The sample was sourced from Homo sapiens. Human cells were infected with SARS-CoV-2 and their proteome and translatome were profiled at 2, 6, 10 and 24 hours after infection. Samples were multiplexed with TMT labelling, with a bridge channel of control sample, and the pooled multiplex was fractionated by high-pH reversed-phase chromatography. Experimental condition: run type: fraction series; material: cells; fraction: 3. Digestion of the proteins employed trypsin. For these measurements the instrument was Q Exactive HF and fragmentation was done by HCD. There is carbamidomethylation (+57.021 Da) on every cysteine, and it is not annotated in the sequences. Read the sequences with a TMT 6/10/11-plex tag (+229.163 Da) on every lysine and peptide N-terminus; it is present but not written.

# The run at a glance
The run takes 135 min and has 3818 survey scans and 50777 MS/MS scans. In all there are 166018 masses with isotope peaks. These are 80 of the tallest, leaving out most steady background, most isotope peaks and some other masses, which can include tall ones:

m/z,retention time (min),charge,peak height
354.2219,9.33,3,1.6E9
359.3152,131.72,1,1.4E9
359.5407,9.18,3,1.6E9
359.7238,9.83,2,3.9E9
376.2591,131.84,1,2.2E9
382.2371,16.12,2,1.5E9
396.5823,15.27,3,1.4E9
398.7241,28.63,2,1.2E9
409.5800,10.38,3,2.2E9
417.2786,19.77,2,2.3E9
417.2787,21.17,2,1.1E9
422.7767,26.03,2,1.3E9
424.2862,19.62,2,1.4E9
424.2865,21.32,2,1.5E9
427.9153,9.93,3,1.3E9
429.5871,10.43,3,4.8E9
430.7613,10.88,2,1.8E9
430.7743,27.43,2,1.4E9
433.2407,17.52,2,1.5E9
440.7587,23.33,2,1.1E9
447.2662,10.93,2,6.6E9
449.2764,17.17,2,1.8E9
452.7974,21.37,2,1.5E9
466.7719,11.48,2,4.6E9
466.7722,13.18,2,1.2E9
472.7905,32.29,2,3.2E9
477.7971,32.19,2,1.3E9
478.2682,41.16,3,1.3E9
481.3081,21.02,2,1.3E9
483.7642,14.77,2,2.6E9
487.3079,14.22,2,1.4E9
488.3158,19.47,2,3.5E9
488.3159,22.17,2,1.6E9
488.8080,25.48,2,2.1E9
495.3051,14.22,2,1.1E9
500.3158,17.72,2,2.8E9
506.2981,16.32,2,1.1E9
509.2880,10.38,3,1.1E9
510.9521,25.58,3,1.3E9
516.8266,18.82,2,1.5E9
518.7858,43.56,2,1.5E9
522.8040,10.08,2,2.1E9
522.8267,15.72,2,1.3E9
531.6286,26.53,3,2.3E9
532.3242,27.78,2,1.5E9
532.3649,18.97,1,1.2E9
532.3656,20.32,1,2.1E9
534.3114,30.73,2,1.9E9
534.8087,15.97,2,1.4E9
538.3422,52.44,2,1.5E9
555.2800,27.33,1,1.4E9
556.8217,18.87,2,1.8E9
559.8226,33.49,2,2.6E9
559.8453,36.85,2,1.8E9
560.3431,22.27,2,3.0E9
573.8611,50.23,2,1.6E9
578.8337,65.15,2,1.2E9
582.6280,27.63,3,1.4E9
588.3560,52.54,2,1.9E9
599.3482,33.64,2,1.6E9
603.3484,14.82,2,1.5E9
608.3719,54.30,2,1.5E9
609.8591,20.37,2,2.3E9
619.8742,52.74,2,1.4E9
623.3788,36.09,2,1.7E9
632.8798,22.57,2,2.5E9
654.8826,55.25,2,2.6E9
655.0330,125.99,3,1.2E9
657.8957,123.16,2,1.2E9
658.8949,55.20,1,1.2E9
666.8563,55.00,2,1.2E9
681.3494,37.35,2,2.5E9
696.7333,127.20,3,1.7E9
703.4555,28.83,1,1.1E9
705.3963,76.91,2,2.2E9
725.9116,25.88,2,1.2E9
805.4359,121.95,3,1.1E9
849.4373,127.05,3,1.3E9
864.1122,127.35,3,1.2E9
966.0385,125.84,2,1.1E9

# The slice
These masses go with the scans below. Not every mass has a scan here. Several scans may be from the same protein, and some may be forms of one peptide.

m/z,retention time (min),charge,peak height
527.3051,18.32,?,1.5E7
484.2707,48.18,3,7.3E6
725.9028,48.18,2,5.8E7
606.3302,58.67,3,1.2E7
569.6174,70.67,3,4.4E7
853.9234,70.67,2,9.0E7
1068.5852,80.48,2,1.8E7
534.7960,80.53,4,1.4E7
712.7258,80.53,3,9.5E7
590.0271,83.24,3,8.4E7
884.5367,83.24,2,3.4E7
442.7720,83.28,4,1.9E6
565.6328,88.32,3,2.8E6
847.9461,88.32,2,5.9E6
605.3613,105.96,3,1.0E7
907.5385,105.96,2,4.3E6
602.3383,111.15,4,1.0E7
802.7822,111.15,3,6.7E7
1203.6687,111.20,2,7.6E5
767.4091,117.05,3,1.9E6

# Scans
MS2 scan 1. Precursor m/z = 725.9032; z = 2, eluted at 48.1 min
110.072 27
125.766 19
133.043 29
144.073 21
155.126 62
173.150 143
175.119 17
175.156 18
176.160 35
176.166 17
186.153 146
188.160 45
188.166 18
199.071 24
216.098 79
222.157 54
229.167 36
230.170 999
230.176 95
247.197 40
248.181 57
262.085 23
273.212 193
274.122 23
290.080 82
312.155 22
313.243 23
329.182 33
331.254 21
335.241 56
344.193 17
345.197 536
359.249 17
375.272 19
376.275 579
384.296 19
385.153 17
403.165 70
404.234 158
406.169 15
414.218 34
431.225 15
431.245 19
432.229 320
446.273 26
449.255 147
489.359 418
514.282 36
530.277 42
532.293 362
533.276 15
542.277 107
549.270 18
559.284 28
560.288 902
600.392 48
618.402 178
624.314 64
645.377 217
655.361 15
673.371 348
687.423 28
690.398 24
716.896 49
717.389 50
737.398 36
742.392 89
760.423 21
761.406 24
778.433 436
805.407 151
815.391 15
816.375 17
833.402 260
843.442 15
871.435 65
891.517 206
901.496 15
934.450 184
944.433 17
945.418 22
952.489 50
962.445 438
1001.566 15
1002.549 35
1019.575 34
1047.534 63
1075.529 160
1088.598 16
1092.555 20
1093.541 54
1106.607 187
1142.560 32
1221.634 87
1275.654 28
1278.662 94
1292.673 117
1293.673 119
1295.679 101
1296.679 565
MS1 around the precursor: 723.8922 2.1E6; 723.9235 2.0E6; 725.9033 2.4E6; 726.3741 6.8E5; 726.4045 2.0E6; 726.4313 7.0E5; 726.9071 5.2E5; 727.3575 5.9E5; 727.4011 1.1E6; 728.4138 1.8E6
Top candidate: DSQICELK
How sure: very strong, 99%
Assigned peaks: 133.043 (imm. C(cam)), 216.098 (SQ internal), 230.170 (intact tag), 262.085 (CE-CO internal), 274.122 (IC internal), 290.080 (CE internal), 329.182 (SQI internal), 345.197 (b1), 359.249 (y1-NH3), 376.275 (y1), 385.153 (ICE-H2O internal), 403.165 (ICE internal), 404.234 (a2), 414.218 (b2-H2O), 432.229 (b2), 489.359 (y2), 532.293 (a3), 542.277 (b3-H2O), 560.288 (b3), 600.392 (y3-H2O), 618.402 (y3), 645.377 (a4), 655.361 (b4-H2O), 673.371 (b4), 716.896 (p-H2O++), 717.389 (p-NH3++), 760.423 (y4-H2O), 761.406 (y4-NH3), 778.433 (y4), 805.407 (a5), 815.391 (b5-H2O), 816.375 (b5-NH3), 833.402 (b5), 891.517 (y5), 934.450 (a6), 944.433 (b6-H2O), 945.418 (b6-NH3), 962.445 (b6), 1001.566 (y6-H2O), 1002.549 (y6-NH3), 1019.575 (y6), 1047.534 (a7), 1075.529 (b7), 1088.598 (y7-H2O), 1106.607 (y7)

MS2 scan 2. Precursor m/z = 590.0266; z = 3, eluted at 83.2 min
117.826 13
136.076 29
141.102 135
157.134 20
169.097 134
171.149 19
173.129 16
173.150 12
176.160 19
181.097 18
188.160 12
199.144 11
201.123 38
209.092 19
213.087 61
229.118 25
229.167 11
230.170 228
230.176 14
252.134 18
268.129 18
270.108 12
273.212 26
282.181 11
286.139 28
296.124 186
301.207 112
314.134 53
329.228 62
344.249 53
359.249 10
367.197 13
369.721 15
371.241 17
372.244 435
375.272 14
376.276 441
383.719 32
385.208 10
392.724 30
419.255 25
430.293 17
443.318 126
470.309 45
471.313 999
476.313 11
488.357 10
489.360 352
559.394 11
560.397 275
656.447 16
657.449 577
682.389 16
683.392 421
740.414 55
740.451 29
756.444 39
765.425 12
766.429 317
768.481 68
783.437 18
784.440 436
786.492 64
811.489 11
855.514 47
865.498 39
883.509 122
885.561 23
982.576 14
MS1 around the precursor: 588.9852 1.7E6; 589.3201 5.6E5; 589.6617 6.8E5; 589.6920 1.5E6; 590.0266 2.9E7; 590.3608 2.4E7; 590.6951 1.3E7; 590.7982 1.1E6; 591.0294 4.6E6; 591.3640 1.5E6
Top candidate: AAVPDTVVEPALK
How sure: very strong, 99%
Assigned peaks: 141.102 (PA-CO internal), 169.097 (PA internal), 171.149 (VV-CO internal), 173.129 (TV-CO internal), 199.144 (VV internal), 201.123 (TV internal), 213.087 (PD internal), 229.118 (VE internal), 230.170 (intact tag), 273.212 (a1), 282.181 (PAL internal), 296.124 (PDT-H2O internal), 301.207 (b1), 314.134 (PDT internal), 329.228 (y4++), 344.249 (a2), 359.249 (y1-NH3), 372.244 (b2), 376.276 (y1), 443.318 (a3), 471.313 (b3), 489.360 (y2), 560.397 (y3), 657.449 (y4), 683.392 (b5), 756.444 (a6), 766.429 (b6-H2O), 768.481 (y5-H2O), 784.440 (b6), 786.492 (y5), 855.514 (a7), 865.498 (b7-H2O), 883.509 (b7), 885.561 (y6), 982.576 (b8)

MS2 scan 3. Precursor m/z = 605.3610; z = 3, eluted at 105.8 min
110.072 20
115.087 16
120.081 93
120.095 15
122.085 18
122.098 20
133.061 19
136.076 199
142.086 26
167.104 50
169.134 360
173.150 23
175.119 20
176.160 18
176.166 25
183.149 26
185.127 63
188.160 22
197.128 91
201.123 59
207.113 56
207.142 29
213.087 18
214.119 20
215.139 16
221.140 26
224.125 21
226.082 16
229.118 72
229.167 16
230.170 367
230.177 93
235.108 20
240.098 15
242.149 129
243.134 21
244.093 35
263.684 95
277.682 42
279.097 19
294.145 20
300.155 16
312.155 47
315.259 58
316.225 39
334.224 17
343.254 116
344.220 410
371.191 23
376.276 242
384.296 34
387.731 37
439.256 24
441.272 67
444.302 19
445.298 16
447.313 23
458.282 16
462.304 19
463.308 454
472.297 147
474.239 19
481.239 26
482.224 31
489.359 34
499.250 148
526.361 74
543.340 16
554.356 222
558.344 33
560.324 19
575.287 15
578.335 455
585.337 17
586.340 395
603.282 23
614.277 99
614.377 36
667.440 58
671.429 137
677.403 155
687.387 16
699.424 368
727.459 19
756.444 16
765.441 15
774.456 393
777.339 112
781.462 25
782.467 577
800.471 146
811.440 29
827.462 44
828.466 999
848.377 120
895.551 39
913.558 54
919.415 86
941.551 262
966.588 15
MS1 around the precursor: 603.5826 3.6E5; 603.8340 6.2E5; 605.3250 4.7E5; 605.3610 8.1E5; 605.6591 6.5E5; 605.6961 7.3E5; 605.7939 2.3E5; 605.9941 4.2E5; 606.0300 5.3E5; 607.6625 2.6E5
Top candidate: IENLELVPVDSK
How sure: very strong, 99%
Assigned peaks: 169.134 (VP-CO internal), 197.128 (VP internal), 215.139 (LE-CO internal), 226.082 (EN-H2O internal), 230.170 (intact tag), 243.134 (LE internal), 244.093 (EN internal), 312.155 (PVD internal), 315.259 (a1), 343.254 (b1), 376.276 (y1), 387.731 (y5++), 439.256 (ELVP internal), 444.302 (a2), 445.298 (y2-H2O), 463.308 (y2), 472.297 (b2), 558.344 (a3), 560.324 (y3-H2O), 578.335 (y3), 586.340 (b3), 671.429 (a4), 677.403 (y4), 699.424 (b4), 756.444 (y5-H2O), 774.456 (y5), 800.471 (a5), 811.440 (b5-NH3), 828.466 (b5), 913.558 (a6), 941.551 (b6)

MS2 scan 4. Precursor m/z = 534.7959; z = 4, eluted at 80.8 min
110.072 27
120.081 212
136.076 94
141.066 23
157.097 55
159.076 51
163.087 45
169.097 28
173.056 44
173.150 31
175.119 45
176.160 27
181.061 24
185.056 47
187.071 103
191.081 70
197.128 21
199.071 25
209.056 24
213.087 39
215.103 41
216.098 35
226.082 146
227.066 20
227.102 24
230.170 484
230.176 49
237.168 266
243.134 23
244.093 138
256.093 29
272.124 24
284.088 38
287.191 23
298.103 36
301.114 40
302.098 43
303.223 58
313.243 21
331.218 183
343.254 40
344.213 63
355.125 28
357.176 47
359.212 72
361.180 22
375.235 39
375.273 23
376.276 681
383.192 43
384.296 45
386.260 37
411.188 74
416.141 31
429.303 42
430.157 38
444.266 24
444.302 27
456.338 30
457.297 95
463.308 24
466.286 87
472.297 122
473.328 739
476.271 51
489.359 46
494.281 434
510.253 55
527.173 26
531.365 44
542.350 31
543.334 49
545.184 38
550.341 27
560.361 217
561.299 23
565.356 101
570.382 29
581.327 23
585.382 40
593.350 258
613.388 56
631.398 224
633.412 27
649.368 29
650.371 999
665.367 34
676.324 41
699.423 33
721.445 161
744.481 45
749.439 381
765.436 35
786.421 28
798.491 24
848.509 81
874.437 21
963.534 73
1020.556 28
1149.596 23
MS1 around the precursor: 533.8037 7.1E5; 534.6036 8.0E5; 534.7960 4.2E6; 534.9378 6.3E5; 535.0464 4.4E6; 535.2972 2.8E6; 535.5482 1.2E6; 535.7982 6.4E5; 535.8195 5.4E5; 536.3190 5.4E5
Top candidate: TYVGVVDGENELASPK
How sure: very strong, 99%
Assigned peaks: 136.076 (imm. Y), 141.066 (AS-H2O internal), 157.097 (VG internal), 159.076 (AS internal), 173.056 (DG internal), 187.071 (GE internal), 215.103 (VD internal), 216.098 (EN-CO internal), 226.082 (EN-H2O internal), 230.170 (intact tag), 237.168 (y2++), 243.134 (EL internal), 244.093 (EN internal), 272.124 (VDG internal), 284.088 (DGE-H2O internal), 301.114 (GEN internal), 302.098 (DGE internal), 303.223 (a1), 331.218 (b1), 357.176 (NEL internal), 376.276 (y1), 416.141 (DGEN internal), 430.157 (GENE internal), 466.286 (a2), 473.328 (y2), 476.271 (b2-H2O), 494.281 (b2), 542.350 (y3-H2O), 543.334 (y3-NH3), 560.361 (y3), 565.356 (a3), 593.350 (b3), 613.388 (y4-H2O), 631.398 (y4), 650.371 (b4), 721.445 (a5), 744.481 (y5), 749.439 (b5), 848.509 (b6), 963.534 (b7), 1020.556 (b8), 1149.596 (b9)

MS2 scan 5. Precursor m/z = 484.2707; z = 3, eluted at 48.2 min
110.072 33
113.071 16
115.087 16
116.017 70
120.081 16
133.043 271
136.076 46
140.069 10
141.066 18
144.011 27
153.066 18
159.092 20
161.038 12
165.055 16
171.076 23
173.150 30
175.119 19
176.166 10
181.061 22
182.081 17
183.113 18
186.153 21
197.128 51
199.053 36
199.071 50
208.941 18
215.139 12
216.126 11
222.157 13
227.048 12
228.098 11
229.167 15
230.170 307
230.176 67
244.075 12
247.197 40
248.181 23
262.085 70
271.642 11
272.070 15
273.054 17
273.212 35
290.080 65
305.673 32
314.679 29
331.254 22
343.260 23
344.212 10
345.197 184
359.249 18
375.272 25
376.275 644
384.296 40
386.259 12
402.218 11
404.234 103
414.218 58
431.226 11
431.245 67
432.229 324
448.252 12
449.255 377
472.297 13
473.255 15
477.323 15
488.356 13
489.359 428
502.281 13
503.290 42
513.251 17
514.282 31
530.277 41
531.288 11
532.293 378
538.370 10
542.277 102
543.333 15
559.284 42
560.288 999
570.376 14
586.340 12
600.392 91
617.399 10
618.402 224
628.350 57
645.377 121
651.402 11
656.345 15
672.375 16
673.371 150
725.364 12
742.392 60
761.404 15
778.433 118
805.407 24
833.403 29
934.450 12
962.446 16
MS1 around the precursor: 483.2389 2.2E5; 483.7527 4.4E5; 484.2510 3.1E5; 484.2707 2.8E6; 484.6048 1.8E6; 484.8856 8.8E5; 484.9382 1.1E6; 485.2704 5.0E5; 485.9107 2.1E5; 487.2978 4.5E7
The same neutral mass as scan 1, in a different charge state and at about the same time. The peaks in common include scan 1's b3, b4, b5, b6, y1, y2, y3 and y4.
Top candidate: DSQICELK
How sure: very strong, 99%
Assigned peaks: 133.043 (imm. C(cam)), 230.170 (intact tag), 262.085 (CE-CO internal), 272.070 (CE-H2O internal), 290.080 (CE internal), 345.197 (b1), 359.249 (y1-NH3), 376.275 (y1), 404.234 (a2), 414.218 (b2-H2O), 432.229 (b2), 489.359 (y2), 532.293 (a3), 542.277 (b3-H2O), 560.288 (b3), 600.392 (y3-H2O), 618.402 (y3), 645.377 (a4), 656.345 (b4-NH3), 673.371 (b4), 761.404 (y4-NH3), 778.433 (y4), 805.407 (a5), 833.403 (b5), 934.450 (a6), 962.446 (b6)

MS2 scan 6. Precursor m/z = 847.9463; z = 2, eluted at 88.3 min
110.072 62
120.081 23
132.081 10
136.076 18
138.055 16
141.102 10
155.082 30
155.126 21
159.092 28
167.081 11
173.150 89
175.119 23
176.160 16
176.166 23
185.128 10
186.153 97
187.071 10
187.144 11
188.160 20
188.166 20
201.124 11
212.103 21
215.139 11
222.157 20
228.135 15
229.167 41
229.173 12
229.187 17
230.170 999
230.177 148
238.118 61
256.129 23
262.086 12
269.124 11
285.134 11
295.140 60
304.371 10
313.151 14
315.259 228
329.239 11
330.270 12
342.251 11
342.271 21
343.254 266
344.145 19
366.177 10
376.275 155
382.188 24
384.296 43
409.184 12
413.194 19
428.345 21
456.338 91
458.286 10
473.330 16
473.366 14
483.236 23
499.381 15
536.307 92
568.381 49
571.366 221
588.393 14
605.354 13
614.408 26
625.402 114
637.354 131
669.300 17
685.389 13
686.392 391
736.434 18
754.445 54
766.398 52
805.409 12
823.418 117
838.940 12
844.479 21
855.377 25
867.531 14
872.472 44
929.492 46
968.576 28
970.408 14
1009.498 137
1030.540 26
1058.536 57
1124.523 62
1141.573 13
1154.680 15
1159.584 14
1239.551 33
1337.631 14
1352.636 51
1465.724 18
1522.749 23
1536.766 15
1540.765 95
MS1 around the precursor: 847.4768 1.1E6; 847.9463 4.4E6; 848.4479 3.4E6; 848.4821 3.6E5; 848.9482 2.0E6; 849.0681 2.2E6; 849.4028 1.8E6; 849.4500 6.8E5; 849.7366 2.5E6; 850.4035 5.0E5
Top candidate: ILDDWGETCK
How sure: very strong, 99%
Assigned peaks: 159.092 (imm. W), 187.071 (GE internal), 230.170 (intact tag), 262.086 (TC internal), 315.259 (a1), 343.254 (b1), 344.145 (LDD internal), 376.275 (y1), 428.345 (a2), 456.338 (b2), 536.307 (y2), 571.366 (b3), 637.354 (y3), 686.392 (b4), 766.398 (y4), 805.409 (y5-H2O), 823.418 (y5), 838.940 (p-H2O++), 844.479 (a5), 872.472 (b5), 929.492 (b6), 1009.498 (y6), 1030.540 (a7), 1058.536 (b7), 1124.523 (y7), 1141.573 (b8-H2O), 1159.584 (b8), 1239.551 (y8), 1352.636 (y9)

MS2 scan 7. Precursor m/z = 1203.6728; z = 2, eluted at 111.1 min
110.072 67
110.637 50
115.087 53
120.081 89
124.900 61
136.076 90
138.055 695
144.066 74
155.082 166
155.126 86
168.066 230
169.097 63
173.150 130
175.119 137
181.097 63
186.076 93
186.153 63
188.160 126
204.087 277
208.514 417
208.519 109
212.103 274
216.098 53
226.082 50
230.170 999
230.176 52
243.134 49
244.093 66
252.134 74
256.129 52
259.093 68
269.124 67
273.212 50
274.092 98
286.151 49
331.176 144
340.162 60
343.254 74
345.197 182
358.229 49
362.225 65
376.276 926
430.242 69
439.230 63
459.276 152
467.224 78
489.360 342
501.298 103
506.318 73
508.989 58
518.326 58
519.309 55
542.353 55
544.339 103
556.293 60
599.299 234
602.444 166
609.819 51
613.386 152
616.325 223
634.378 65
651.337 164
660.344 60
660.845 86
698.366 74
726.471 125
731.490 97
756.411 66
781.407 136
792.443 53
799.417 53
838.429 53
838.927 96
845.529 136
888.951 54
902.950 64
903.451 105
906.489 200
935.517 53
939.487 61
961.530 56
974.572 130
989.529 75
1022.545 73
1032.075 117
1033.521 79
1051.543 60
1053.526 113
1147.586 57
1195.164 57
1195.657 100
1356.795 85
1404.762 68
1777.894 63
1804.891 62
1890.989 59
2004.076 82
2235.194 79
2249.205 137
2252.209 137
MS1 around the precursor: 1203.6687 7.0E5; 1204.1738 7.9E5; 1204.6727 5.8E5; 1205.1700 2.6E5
Top candidate: DRDVTFSPATIENELIK
How sure: very strong, 99%
Assigned peaks: 120.081 (imm. F), 230.170 (intact tag), 256.129 (SPA internal), 345.197 (b1), 376.276 (y1), 489.360 (y2), 501.298 (b2), 599.299 (b3-NH3), 602.444 (y3), 609.819 (b9++), 616.325 (b3), 651.337 (b10-H2O++), 660.344 (b10++), 660.845 (b10++ M+1), 698.366 (b4-NH3), 731.490 (y4), 781.407 (b12++), 799.417 (b5-NH3), 838.429 (b13++), 838.927 (b13++ M+1), 845.529 (y5), 902.950 (b14++), 903.451 (b14++ M+1), 974.572 (y6), 1033.521 (b7-NH3), 1147.586 (b8), 1195.164 (p-NH3++), 1195.657 (p-NH3++ M+1), 1356.795 (y10), 1804.891 (b14)

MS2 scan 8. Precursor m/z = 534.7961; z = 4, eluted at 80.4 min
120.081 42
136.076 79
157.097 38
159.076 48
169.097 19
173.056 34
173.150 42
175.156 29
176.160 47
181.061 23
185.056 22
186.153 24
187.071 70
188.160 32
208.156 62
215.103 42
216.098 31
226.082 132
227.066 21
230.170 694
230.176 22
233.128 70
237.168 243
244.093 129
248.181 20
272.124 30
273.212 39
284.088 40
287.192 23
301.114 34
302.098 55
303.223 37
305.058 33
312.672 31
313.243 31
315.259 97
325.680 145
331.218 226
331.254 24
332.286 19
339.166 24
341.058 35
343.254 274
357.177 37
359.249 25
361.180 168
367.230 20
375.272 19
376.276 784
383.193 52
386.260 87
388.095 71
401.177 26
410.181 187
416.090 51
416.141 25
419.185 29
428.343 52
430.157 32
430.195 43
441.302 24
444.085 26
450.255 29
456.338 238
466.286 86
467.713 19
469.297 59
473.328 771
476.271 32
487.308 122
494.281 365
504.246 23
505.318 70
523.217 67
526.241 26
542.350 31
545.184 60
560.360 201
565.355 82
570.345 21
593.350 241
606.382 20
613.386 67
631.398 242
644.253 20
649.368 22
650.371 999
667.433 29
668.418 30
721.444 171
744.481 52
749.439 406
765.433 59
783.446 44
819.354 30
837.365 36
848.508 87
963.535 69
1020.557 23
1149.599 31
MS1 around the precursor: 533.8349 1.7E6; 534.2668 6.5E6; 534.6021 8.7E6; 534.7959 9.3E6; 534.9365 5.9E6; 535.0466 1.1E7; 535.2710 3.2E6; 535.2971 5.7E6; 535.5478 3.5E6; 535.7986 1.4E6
Same precursor as scan 4 and at about the same time. The peaks in common include that scan's b8, b9, y1, y2, y2++, y3, y4 and y5.
Top candidate: TYVGVVDGENELASPK
How sure: very strong, 99%
Assigned peaks: 136.076 (imm. Y), 157.097 (VG internal), 159.076 (AS internal), 173.056 (DG internal), 187.071 (GE internal), 215.103 (VD internal), 216.098 (EN-CO internal), 226.082 (EN-H2O internal), 230.170 (intact tag), 237.168 (y2++), 244.093 (EN internal), 272.124 (VDG internal), 284.088 (DGE-H2O internal), 301.114 (GEN internal), 302.098 (DGE internal), 303.223 (a1), 331.218 (b1), 339.166 (NEL-H2O internal), 357.177 (NEL internal), 359.249 (y1-NH3), 376.276 (y1), 416.141 (DGEN internal), 430.157 (GENE internal), 466.286 (a2), 473.328 (y2), 476.271 (b2-H2O), 494.281 (b2), 542.350 (y3-H2O), 560.360 (y3), 565.355 (a3), 593.350 (b3), 613.386 (y4-H2O), 631.398 (y4), 650.371 (b4), 721.444 (a5), 744.481 (y5), 749.439 (b5), 848.508 (b6), 963.535 (b7), 1020.557 (b8), 1149.599 (b9)

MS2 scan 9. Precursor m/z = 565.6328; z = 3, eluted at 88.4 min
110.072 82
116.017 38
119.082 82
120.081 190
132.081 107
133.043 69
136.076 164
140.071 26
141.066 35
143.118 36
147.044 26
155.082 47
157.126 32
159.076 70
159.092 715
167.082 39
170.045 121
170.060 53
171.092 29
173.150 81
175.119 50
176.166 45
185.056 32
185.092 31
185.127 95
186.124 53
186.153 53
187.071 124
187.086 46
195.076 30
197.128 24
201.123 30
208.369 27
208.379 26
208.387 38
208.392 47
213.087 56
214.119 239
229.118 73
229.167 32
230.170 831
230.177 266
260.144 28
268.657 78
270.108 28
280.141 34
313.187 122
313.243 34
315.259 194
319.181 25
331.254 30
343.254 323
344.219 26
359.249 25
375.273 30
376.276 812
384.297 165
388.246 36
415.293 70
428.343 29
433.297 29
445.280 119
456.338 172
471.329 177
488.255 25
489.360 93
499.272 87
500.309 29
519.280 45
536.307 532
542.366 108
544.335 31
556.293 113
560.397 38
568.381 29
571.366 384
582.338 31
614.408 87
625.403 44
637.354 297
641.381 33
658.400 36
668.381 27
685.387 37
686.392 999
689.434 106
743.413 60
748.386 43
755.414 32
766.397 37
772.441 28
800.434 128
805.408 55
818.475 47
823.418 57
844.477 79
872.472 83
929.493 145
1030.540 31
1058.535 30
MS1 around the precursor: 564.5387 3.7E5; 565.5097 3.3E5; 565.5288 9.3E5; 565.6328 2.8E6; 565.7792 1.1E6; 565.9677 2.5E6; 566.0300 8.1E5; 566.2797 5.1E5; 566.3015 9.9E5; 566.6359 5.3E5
The same neutral mass as scan 6, at another charge and at about the same time. The peaks in common include that scan's b5, b6, b7, y1, y2, y3, y4 and y5.
Top candidate: ILDDWGETCK
How sure: very strong, 99%
Assigned peaks: 133.043 (imm. C(cam)), 159.076 (GE-CO internal), 159.092 (imm. W), 187.071 (GE internal), 201.123 (LD-CO internal), 229.118 (LD internal), 230.170 (intact tag), 260.144 (y2-NH3++), 268.657 (y2++), 315.259 (a1), 319.181 (y3++), 343.254 (b1), 359.249 (y1-NH3), 376.276 (y1), 428.343 (a2), 456.338 (b2), 519.280 (y2-NH3), 536.307 (y2), 571.366 (b3), 637.354 (y3), 658.400 (a4), 668.381 (b4-H2O), 686.392 (b4), 748.386 (y4-H2O), 766.397 (y4), 805.408 (y5-H2O), 823.418 (y5), 844.477 (a5), 872.472 (b5), 929.493 (b6), 1030.540 (a7), 1058.535 (b7)

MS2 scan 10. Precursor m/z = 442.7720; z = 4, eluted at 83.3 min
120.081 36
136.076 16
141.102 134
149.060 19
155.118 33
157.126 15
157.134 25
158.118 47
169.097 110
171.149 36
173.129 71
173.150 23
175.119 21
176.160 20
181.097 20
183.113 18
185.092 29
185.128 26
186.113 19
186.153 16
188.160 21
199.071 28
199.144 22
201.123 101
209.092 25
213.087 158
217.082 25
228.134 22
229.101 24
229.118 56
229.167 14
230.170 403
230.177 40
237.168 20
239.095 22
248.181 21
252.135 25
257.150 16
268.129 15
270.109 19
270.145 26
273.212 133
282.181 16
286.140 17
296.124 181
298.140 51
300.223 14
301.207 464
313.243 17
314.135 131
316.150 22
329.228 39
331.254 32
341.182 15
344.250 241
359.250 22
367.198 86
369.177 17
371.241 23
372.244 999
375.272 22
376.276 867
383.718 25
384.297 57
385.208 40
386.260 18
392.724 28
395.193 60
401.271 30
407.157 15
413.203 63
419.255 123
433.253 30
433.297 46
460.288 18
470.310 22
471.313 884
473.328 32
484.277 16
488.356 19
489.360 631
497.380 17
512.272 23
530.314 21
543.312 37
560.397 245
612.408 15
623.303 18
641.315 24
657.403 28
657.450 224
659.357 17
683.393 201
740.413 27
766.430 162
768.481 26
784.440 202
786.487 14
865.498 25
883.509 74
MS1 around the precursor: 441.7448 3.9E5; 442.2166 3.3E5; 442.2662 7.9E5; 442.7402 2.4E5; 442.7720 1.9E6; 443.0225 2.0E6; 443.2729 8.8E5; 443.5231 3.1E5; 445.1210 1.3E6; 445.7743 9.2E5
Same neutral mass as scan 2, at another charge and at about the same time. The peaks in common include scan 2's b6, b7, y1, y2, y3, y4, y4++ and y5.
Top candidate: AAVPDTVVEPALK
How sure: very strong, 99%
Assigned peaks: 141.102 (PA-CO internal), 157.134 (AL-CO internal), 169.097 (PA internal), 171.149 (VV-CO internal), 173.129 (TV-CO internal), 183.113 (TV-H2O internal), 185.092 (PD-CO internal), 185.128 (AL internal), 199.071 (DT-H2O internal), 199.144 (VV internal), 201.123 (TV internal), 213.087 (PD internal), 217.082 (DT internal), 229.118 (VE internal), 230.170 (intact tag), 273.212 (a1), 282.181 (PAL internal), 296.124 (PDT-H2O internal), 298.140 (EPA internal), 301.207 (b1), 314.135 (PDT internal), 316.150 (DTV internal), 329.228 (y4++), 344.250 (a2), 359.250 (y1-NH3), 372.244 (b2), 376.276 (y1), 413.203 (VPDT internal), 471.313 (b3), 489.360 (y2), 512.272 (PDTVV internal), 560.397 (y3), 641.315 (PDTVVE internal), 657.450 (y4), 683.393 (b5), 766.430 (b6-H2O), 768.481 (y5-H2O), 784.440 (b6), 786.487 (y5), 865.498 (b7-H2O), 883.509 (b7)

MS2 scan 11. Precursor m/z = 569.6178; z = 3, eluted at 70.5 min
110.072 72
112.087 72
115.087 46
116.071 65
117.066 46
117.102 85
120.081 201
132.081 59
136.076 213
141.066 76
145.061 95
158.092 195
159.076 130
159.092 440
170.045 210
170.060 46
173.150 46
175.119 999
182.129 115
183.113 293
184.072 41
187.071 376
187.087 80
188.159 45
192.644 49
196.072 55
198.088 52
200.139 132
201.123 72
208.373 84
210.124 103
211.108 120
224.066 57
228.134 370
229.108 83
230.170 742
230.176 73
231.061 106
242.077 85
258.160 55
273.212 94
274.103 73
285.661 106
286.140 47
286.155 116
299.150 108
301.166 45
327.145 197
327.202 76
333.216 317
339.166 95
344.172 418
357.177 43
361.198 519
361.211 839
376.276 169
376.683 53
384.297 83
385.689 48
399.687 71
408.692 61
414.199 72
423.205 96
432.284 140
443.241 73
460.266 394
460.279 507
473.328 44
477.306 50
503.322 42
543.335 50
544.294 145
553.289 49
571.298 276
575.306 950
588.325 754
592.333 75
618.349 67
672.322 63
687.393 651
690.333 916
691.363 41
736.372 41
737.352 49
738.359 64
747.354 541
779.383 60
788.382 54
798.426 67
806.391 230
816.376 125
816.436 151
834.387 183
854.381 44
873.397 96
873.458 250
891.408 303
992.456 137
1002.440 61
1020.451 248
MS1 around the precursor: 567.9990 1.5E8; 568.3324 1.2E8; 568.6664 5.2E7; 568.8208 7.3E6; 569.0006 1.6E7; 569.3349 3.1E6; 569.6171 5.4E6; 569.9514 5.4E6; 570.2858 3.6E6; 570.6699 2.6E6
Top candidate: MVDDGSGEVQVWR
How sure: very strong, 99%
Assigned peaks: 112.087 (imm. R-NH3), 117.066 (GS-CO internal), 145.061 (GS internal), 158.092 (y1-NH3), 159.076 (GE-CO internal), 159.092 (imm. W), 175.119 (y1), 187.071 (GE internal), 200.139 (VQ-CO internal), 228.134 (VQ internal), 230.170 (intact tag), 231.061 (DD internal), 274.103 (SGE internal), 286.140 (GEV internal), 286.155 (y4-NH3++), 327.202 (VQV internal), 333.216 (a1), 339.166 (EVQ-H2O internal), 344.172 (y2-NH3), 357.177 (EVQ internal), 361.198 (y2), 361.211 (b1), 414.199 (GEVQ internal), 432.284 (a2), 443.241 (y3-NH3), 460.266 (y3), 460.279 (b2), 571.298 (y4-NH3), 575.306 (b3), 588.325 (y4), 672.322 (b4-H2O), 687.393 (y5), 690.333 (b4), 747.354 (b5), 798.426 (y6-H2O), 806.391 (a6), 816.376 (b6-H2O), 816.436 (y6), 834.387 (b6), 873.397 (b7-H2O), 873.458 (y7), 891.408 (b7), 992.456 (a8), 1002.440 (b8-H2O), 1020.451 (b8)

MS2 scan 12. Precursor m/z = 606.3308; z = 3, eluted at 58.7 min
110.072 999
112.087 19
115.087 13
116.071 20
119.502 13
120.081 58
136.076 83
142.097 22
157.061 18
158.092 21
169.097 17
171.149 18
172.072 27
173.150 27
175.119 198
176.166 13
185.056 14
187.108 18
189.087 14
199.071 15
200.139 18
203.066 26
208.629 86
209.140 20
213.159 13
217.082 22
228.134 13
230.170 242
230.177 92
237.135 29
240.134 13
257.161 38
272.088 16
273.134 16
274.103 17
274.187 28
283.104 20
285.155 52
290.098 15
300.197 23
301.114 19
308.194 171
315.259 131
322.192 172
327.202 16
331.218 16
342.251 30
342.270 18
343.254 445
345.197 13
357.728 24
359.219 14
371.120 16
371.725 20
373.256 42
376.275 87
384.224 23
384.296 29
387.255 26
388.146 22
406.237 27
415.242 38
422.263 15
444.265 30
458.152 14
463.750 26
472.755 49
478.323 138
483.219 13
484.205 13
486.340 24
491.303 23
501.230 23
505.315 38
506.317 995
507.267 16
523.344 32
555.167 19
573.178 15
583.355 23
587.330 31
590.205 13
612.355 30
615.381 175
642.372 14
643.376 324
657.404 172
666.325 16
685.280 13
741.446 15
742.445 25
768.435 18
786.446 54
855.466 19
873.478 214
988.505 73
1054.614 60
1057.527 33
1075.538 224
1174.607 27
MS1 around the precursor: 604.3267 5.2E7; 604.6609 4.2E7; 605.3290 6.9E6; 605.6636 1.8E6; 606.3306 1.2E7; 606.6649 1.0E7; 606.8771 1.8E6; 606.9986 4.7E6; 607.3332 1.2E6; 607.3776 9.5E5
Top candidate: LYHVSDSEGNLVVR
How sure: very strong, 99%
Assigned peaks: 110.072 (imm. H), 112.087 (imm. R-NH3), 136.076 (imm. Y), 158.092 (y1-NH3), 169.097 (VS-H2O internal), 172.072 (GN internal), 175.119 (y1), 185.056 (SD-H2O internal), 187.108 (VS internal), 189.087 (SE-CO internal), 199.071 (SE-H2O internal), 200.139 (NL-CO internal), 203.066 (SD internal), 209.140 (HV-CO internal), 213.159 (LV internal), 217.082 (SE internal), 228.134 (NL internal), 230.170 (intact tag), 237.135 (HV internal), 257.161 (y2-NH3), 272.088 (SDS-H2O internal), 274.103 (SEG internal), 274.187 (y2), 283.104 (EGN-H2O internal), 285.155 (GNL internal), 290.098 (SDS internal), 301.114 (EGN internal), 315.259 (a1), 322.192 (b3++), 327.202 (NLV internal), 343.254 (b1), 371.725 (b4++), 373.256 (y3), 384.224 (GNLV internal), 388.146 (SEGN internal), 406.237 (b5-H2O++), 415.242 (b5++), 463.750 (b6-H2O++), 472.755 (b6++), 478.323 (a2), 486.340 (y4), 506.317 (b2), 507.267 (b7-H2O++), 583.355 (y5-NH3), 615.381 (a3), 643.376 (b3), 657.404 (y6), 666.325 (b10++), 742.445 (b4), 768.435 (y7-H2O), 786.446 (y7), 855.466 (y8-H2O), 873.478 (y8), 988.505 (y9), 1057.527 (y10-H2O), 1075.538 (y10), 1174.607 (y11)

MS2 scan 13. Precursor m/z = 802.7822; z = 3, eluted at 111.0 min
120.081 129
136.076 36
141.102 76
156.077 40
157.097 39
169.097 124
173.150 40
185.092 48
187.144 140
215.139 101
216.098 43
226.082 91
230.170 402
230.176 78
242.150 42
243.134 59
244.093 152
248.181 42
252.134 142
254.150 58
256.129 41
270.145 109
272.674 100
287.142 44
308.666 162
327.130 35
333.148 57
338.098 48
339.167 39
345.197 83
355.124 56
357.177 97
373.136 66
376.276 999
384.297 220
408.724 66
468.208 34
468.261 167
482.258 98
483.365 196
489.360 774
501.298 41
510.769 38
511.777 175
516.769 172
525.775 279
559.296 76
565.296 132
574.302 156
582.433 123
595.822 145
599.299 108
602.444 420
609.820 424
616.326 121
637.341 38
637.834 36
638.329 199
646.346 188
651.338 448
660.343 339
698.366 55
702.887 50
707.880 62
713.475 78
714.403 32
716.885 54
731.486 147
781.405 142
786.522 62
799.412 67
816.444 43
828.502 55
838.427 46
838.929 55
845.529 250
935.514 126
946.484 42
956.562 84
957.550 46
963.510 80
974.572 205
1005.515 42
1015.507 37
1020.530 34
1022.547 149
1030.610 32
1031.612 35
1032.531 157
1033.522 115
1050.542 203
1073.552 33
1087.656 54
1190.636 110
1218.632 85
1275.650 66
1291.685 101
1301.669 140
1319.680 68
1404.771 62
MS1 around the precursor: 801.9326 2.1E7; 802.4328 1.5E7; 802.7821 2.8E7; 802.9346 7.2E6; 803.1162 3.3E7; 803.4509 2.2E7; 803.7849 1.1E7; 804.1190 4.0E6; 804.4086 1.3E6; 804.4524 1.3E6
The same neutral mass as scan 7, in a different charge state and at about the same time. Recurring here: that scan's b12++, b13++, y1, y2, y3, y4, y5 and y6.
Top candidate: DRDVTFSPATIENELIK
How sure: very strong, 99%
Assigned peaks: 120.081 (imm. F), 141.102 (PA-CO internal), 157.097 (SP-CO internal), 169.097 (PA internal), 185.092 (SP internal), 187.144 (TI-CO internal), 215.139 (TI internal), 216.098 (EN-CO internal), 226.082 (EN-H2O internal), 230.170 (intact tag), 242.150 (b2-H2O++), 243.134 (IE internal), 244.093 (EN internal), 252.134 (PAT-H2O internal), 256.129 (SPA internal), 270.145 (PAT internal), 308.666 (b3++), 339.167 (IEN-H2O internal), 345.197 (b1), 355.124 (ENE-H2O internal), 357.177 (IEN internal), 373.136 (ENE internal), 376.276 (y1), 408.724 (b5++), 482.258 (b6++), 489.360 (y2), 501.298 (b2), 516.769 (b7-H2O++), 525.775 (b7++), 565.296 (b8-H2O++), 574.302 (b8++), 599.299 (b3-NH3), 602.444 (y3), 609.820 (b9++), 616.326 (b3), 651.338 (b10-H2O++), 660.343 (b10++), 698.366 (b4-NH3), 707.880 (b11-H2O++), 713.475 (y4-H2O), 716.885 (b11++), 731.486 (y4), 781.405 (b12++), 799.412 (b5-NH3), 816.444 (b5), 828.502 (y5-NH3), 838.427 (b13++), 838.929 (b13++ M+1), 845.529 (y5), 935.514 (a6), 946.484 (b6-NH3), 956.562 (y6-H2O), 957.550 (y6-NH3), 963.510 (b6), 974.572 (y6), 1022.547 (a7), 1032.531 (b7-H2O), 1033.522 (b7-NH3), 1050.542 (b7), 1087.656 (y7), 1190.636 (a9), 1218.632 (b9), 1291.685 (a10), 1301.669 (b10-H2O), 1319.680 (b10)

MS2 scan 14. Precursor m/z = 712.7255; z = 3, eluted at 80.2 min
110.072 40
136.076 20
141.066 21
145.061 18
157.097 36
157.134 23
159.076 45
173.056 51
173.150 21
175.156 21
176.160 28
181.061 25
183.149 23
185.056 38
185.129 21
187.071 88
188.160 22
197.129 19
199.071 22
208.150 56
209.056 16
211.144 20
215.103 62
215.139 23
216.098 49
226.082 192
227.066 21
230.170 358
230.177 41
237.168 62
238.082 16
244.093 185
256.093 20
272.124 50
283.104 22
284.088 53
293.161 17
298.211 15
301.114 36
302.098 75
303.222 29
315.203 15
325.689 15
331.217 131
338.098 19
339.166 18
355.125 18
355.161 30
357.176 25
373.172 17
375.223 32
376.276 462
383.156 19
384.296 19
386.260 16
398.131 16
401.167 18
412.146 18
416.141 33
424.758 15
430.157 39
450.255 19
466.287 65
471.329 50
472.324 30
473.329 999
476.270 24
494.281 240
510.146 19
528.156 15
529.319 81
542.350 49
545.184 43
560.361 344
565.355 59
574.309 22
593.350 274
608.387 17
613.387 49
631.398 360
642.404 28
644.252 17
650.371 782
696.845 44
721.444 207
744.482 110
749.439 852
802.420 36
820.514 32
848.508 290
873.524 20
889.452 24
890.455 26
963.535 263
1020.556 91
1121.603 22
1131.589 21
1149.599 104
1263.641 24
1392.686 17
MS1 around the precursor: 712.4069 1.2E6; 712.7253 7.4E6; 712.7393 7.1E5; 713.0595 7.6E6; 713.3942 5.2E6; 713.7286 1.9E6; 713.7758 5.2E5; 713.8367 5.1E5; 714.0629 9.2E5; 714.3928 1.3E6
The same neutral mass as scan 4, at another charge. Shared peaks include that scan's b8, b9, y1, y2, y2++, y3, y4 and y5.
Top candidate: TYVGVVDGENELASPK
How sure: very strong, 99%
Assigned peaks: 136.076 (imm. Y), 141.066 (AS-H2O internal), 145.061 (DG-CO internal), 157.097 (VG internal), 157.134 (LA-CO internal), 159.076 (AS internal), 173.056 (DG internal), 185.129 (LA internal), 187.071 (GE internal), 215.103 (VD internal), 216.098 (EN-CO internal), 226.082 (EN-H2O internal), 230.170 (intact tag), 237.168 (y2++), 244.093 (EN internal), 272.124 (VDG internal), 283.104 (GEN-H2O internal), 284.088 (DGE-H2O internal), 301.114 (GEN internal), 302.098 (DGE internal), 303.222 (a1), 331.217 (b1), 339.166 (NEL-H2O internal), 357.176 (NEL internal), 376.276 (y1), 401.167 (VDGE internal), 416.141 (DGEN internal), 430.157 (GENE internal), 466.287 (a2), 473.329 (y2), 476.270 (b2-H2O), 494.281 (b2), 542.350 (y3-H2O), 560.361 (y3), 565.355 (a3), 593.350 (b3), 613.387 (y4-H2O), 631.398 (y4), 650.371 (b4), 721.444 (a5), 744.482 (y5), 749.439 (b5), 820.514 (a6), 848.508 (b6), 873.524 (y6), 963.535 (b7), 1020.556 (b8), 1121.603 (a9), 1131.589 (b9-H2O), 1149.599 (b9), 1263.641 (b10), 1392.686 (b11)

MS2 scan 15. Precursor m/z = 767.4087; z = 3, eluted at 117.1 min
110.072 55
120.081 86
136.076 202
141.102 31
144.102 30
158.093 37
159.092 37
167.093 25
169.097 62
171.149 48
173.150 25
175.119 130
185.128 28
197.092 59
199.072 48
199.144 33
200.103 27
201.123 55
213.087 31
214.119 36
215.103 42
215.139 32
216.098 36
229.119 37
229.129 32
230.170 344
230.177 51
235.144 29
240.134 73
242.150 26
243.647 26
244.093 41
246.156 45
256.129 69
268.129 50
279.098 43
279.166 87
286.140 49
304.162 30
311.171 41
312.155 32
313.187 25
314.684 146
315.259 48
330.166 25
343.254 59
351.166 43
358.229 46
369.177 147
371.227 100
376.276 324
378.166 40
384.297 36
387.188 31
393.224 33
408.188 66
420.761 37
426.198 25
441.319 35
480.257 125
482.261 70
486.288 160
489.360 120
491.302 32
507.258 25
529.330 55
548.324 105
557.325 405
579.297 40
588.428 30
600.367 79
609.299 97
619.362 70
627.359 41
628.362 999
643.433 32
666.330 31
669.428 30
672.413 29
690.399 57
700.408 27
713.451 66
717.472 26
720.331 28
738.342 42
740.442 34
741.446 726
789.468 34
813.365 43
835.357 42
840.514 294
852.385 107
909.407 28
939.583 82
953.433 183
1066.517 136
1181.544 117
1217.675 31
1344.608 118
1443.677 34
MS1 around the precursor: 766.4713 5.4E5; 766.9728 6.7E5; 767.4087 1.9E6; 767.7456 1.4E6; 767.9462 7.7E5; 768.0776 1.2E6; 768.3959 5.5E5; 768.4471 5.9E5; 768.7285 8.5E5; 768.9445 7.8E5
Top candidate: GRAVQHREVQGNESEAFR at M+1
How sure: strong, 85%
Assigned peaks: 110.072 (imm. H), 120.081 (imm. F), 158.093 (y1-NH3), 175.119 (y1), 230.170 (intact tag), 393.224 (y3), 609.299 (y5), 720.331 (y6-H2O), 738.342 (y6), 835.357 (y7-NH3), 852.385 (y7), 909.407 (y8)

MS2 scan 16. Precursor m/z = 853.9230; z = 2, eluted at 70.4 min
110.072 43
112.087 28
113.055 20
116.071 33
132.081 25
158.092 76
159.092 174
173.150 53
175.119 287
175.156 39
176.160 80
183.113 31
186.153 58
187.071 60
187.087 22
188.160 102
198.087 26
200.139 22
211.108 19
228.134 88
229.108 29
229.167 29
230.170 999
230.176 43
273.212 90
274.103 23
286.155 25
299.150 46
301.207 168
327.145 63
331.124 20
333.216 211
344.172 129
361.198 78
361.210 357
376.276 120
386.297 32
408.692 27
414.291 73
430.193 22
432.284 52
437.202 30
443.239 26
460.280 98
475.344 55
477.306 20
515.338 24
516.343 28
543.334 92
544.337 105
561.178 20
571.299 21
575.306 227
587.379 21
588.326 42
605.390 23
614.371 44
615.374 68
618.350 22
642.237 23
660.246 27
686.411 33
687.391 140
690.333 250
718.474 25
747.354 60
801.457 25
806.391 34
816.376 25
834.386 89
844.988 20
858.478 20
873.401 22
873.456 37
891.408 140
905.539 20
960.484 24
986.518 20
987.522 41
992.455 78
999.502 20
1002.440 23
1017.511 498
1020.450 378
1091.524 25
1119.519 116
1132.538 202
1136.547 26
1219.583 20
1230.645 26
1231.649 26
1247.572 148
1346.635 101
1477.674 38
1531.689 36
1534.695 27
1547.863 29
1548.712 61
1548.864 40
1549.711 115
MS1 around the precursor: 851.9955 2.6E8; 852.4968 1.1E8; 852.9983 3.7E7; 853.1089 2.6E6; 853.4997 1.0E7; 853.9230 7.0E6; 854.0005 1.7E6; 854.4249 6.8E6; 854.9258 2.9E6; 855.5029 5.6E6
Same neutral mass as scan 11, at another charge and at about the same time. The peaks in common include scan 11's b6, b7, b8, y1, y2, y4, y5 and y7.
Top candidate: MVDDGSGEVQVWR
How sure: very strong, 99%
Assigned peaks: 112.087 (imm. R-NH3), 158.092 (y1-NH3), 159.092 (imm. W), 175.119 (y1), 187.071 (GE internal), 200.139 (VQ-CO internal), 228.134 (VQ internal), 230.170 (intact tag), 274.103 (SGE internal), 286.155 (VW internal), 331.124 (GSGE internal), 333.216 (a1), 344.172 (y2-NH3), 361.198 (y2), 361.210 (b1), 432.284 (a2), 443.239 (y3-NH3), 460.280 (b2), 571.299 (y4-NH3), 575.306 (b3), 588.326 (y4), 687.391 (y5), 690.333 (b4), 747.354 (b5), 806.391 (a6), 816.376 (b6-H2O), 834.386 (b6), 873.401 (b7-H2O), 873.456 (y7), 891.408 (b7), 960.484 (y8), 992.455 (a8), 999.502 (y9-H2O), 1002.440 (b8-H2O), 1017.511 (y9), 1020.450 (b8), 1091.524 (a9), 1119.519 (b9), 1132.538 (y10), 1219.583 (a10), 1247.572 (b10), 1346.635 (b11)

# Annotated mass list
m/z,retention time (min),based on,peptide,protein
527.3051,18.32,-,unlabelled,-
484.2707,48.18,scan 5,DSQICELK,MANF (or a close relative)
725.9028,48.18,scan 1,DSQICELK,MANF (or a close relative)
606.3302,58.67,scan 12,LYHVSDSEGNLVVR,VIL1
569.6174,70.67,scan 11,MVDDGSGEVQVWR,VIL1
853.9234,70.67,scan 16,MVDDGSGEVQVWR,VIL1
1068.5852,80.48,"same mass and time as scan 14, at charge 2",TYVGVVDGENELASPK,VIL1
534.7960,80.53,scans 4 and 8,TYVGVVDGENELASPK,VIL1
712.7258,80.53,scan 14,TYVGVVDGENELASPK,VIL1
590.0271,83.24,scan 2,AAVPDTVVEPALK,VIL1
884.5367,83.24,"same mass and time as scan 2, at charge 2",AAVPDTVVEPALK,VIL1
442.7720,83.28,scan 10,AAVPDTVVEPALK,VIL1
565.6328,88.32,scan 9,ILDDWGETCK,MANF
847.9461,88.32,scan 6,ILDDWGETCK,MANF
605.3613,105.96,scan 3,IENLELVPVDSK,VIL1
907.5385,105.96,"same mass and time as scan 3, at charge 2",IENLELVPVDSK,VIL1
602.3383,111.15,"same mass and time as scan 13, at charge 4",DRDVTFSPATIENELIK,MANF
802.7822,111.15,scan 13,DRDVTFSPATIENELIK,MANF
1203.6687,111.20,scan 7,DRDVTFSPATIENELIK,MANF
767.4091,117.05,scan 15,GRAVQHREVQGNESEAFR at M+1,VIL1

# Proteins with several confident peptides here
- Scans 1, 5, 6, 7, 9 and 13: 3 peptides of Mesencephalic astrocyte-derived neurotrophic factor (MANF, P55145). These scans cover residues 46-62, 113-120 and 143-152 of its 182 residues. 1 of the peptides could also come from a close relative.
- Scans 2, 3, 4, 8, 10, 11, 12, 14, 15 and 16: 6 peptides of Villin-1 (VIL1, P09327). These scans cover residues 91-108, 206-221, 238-250, 255-268 and 392-416 of its 827 residues.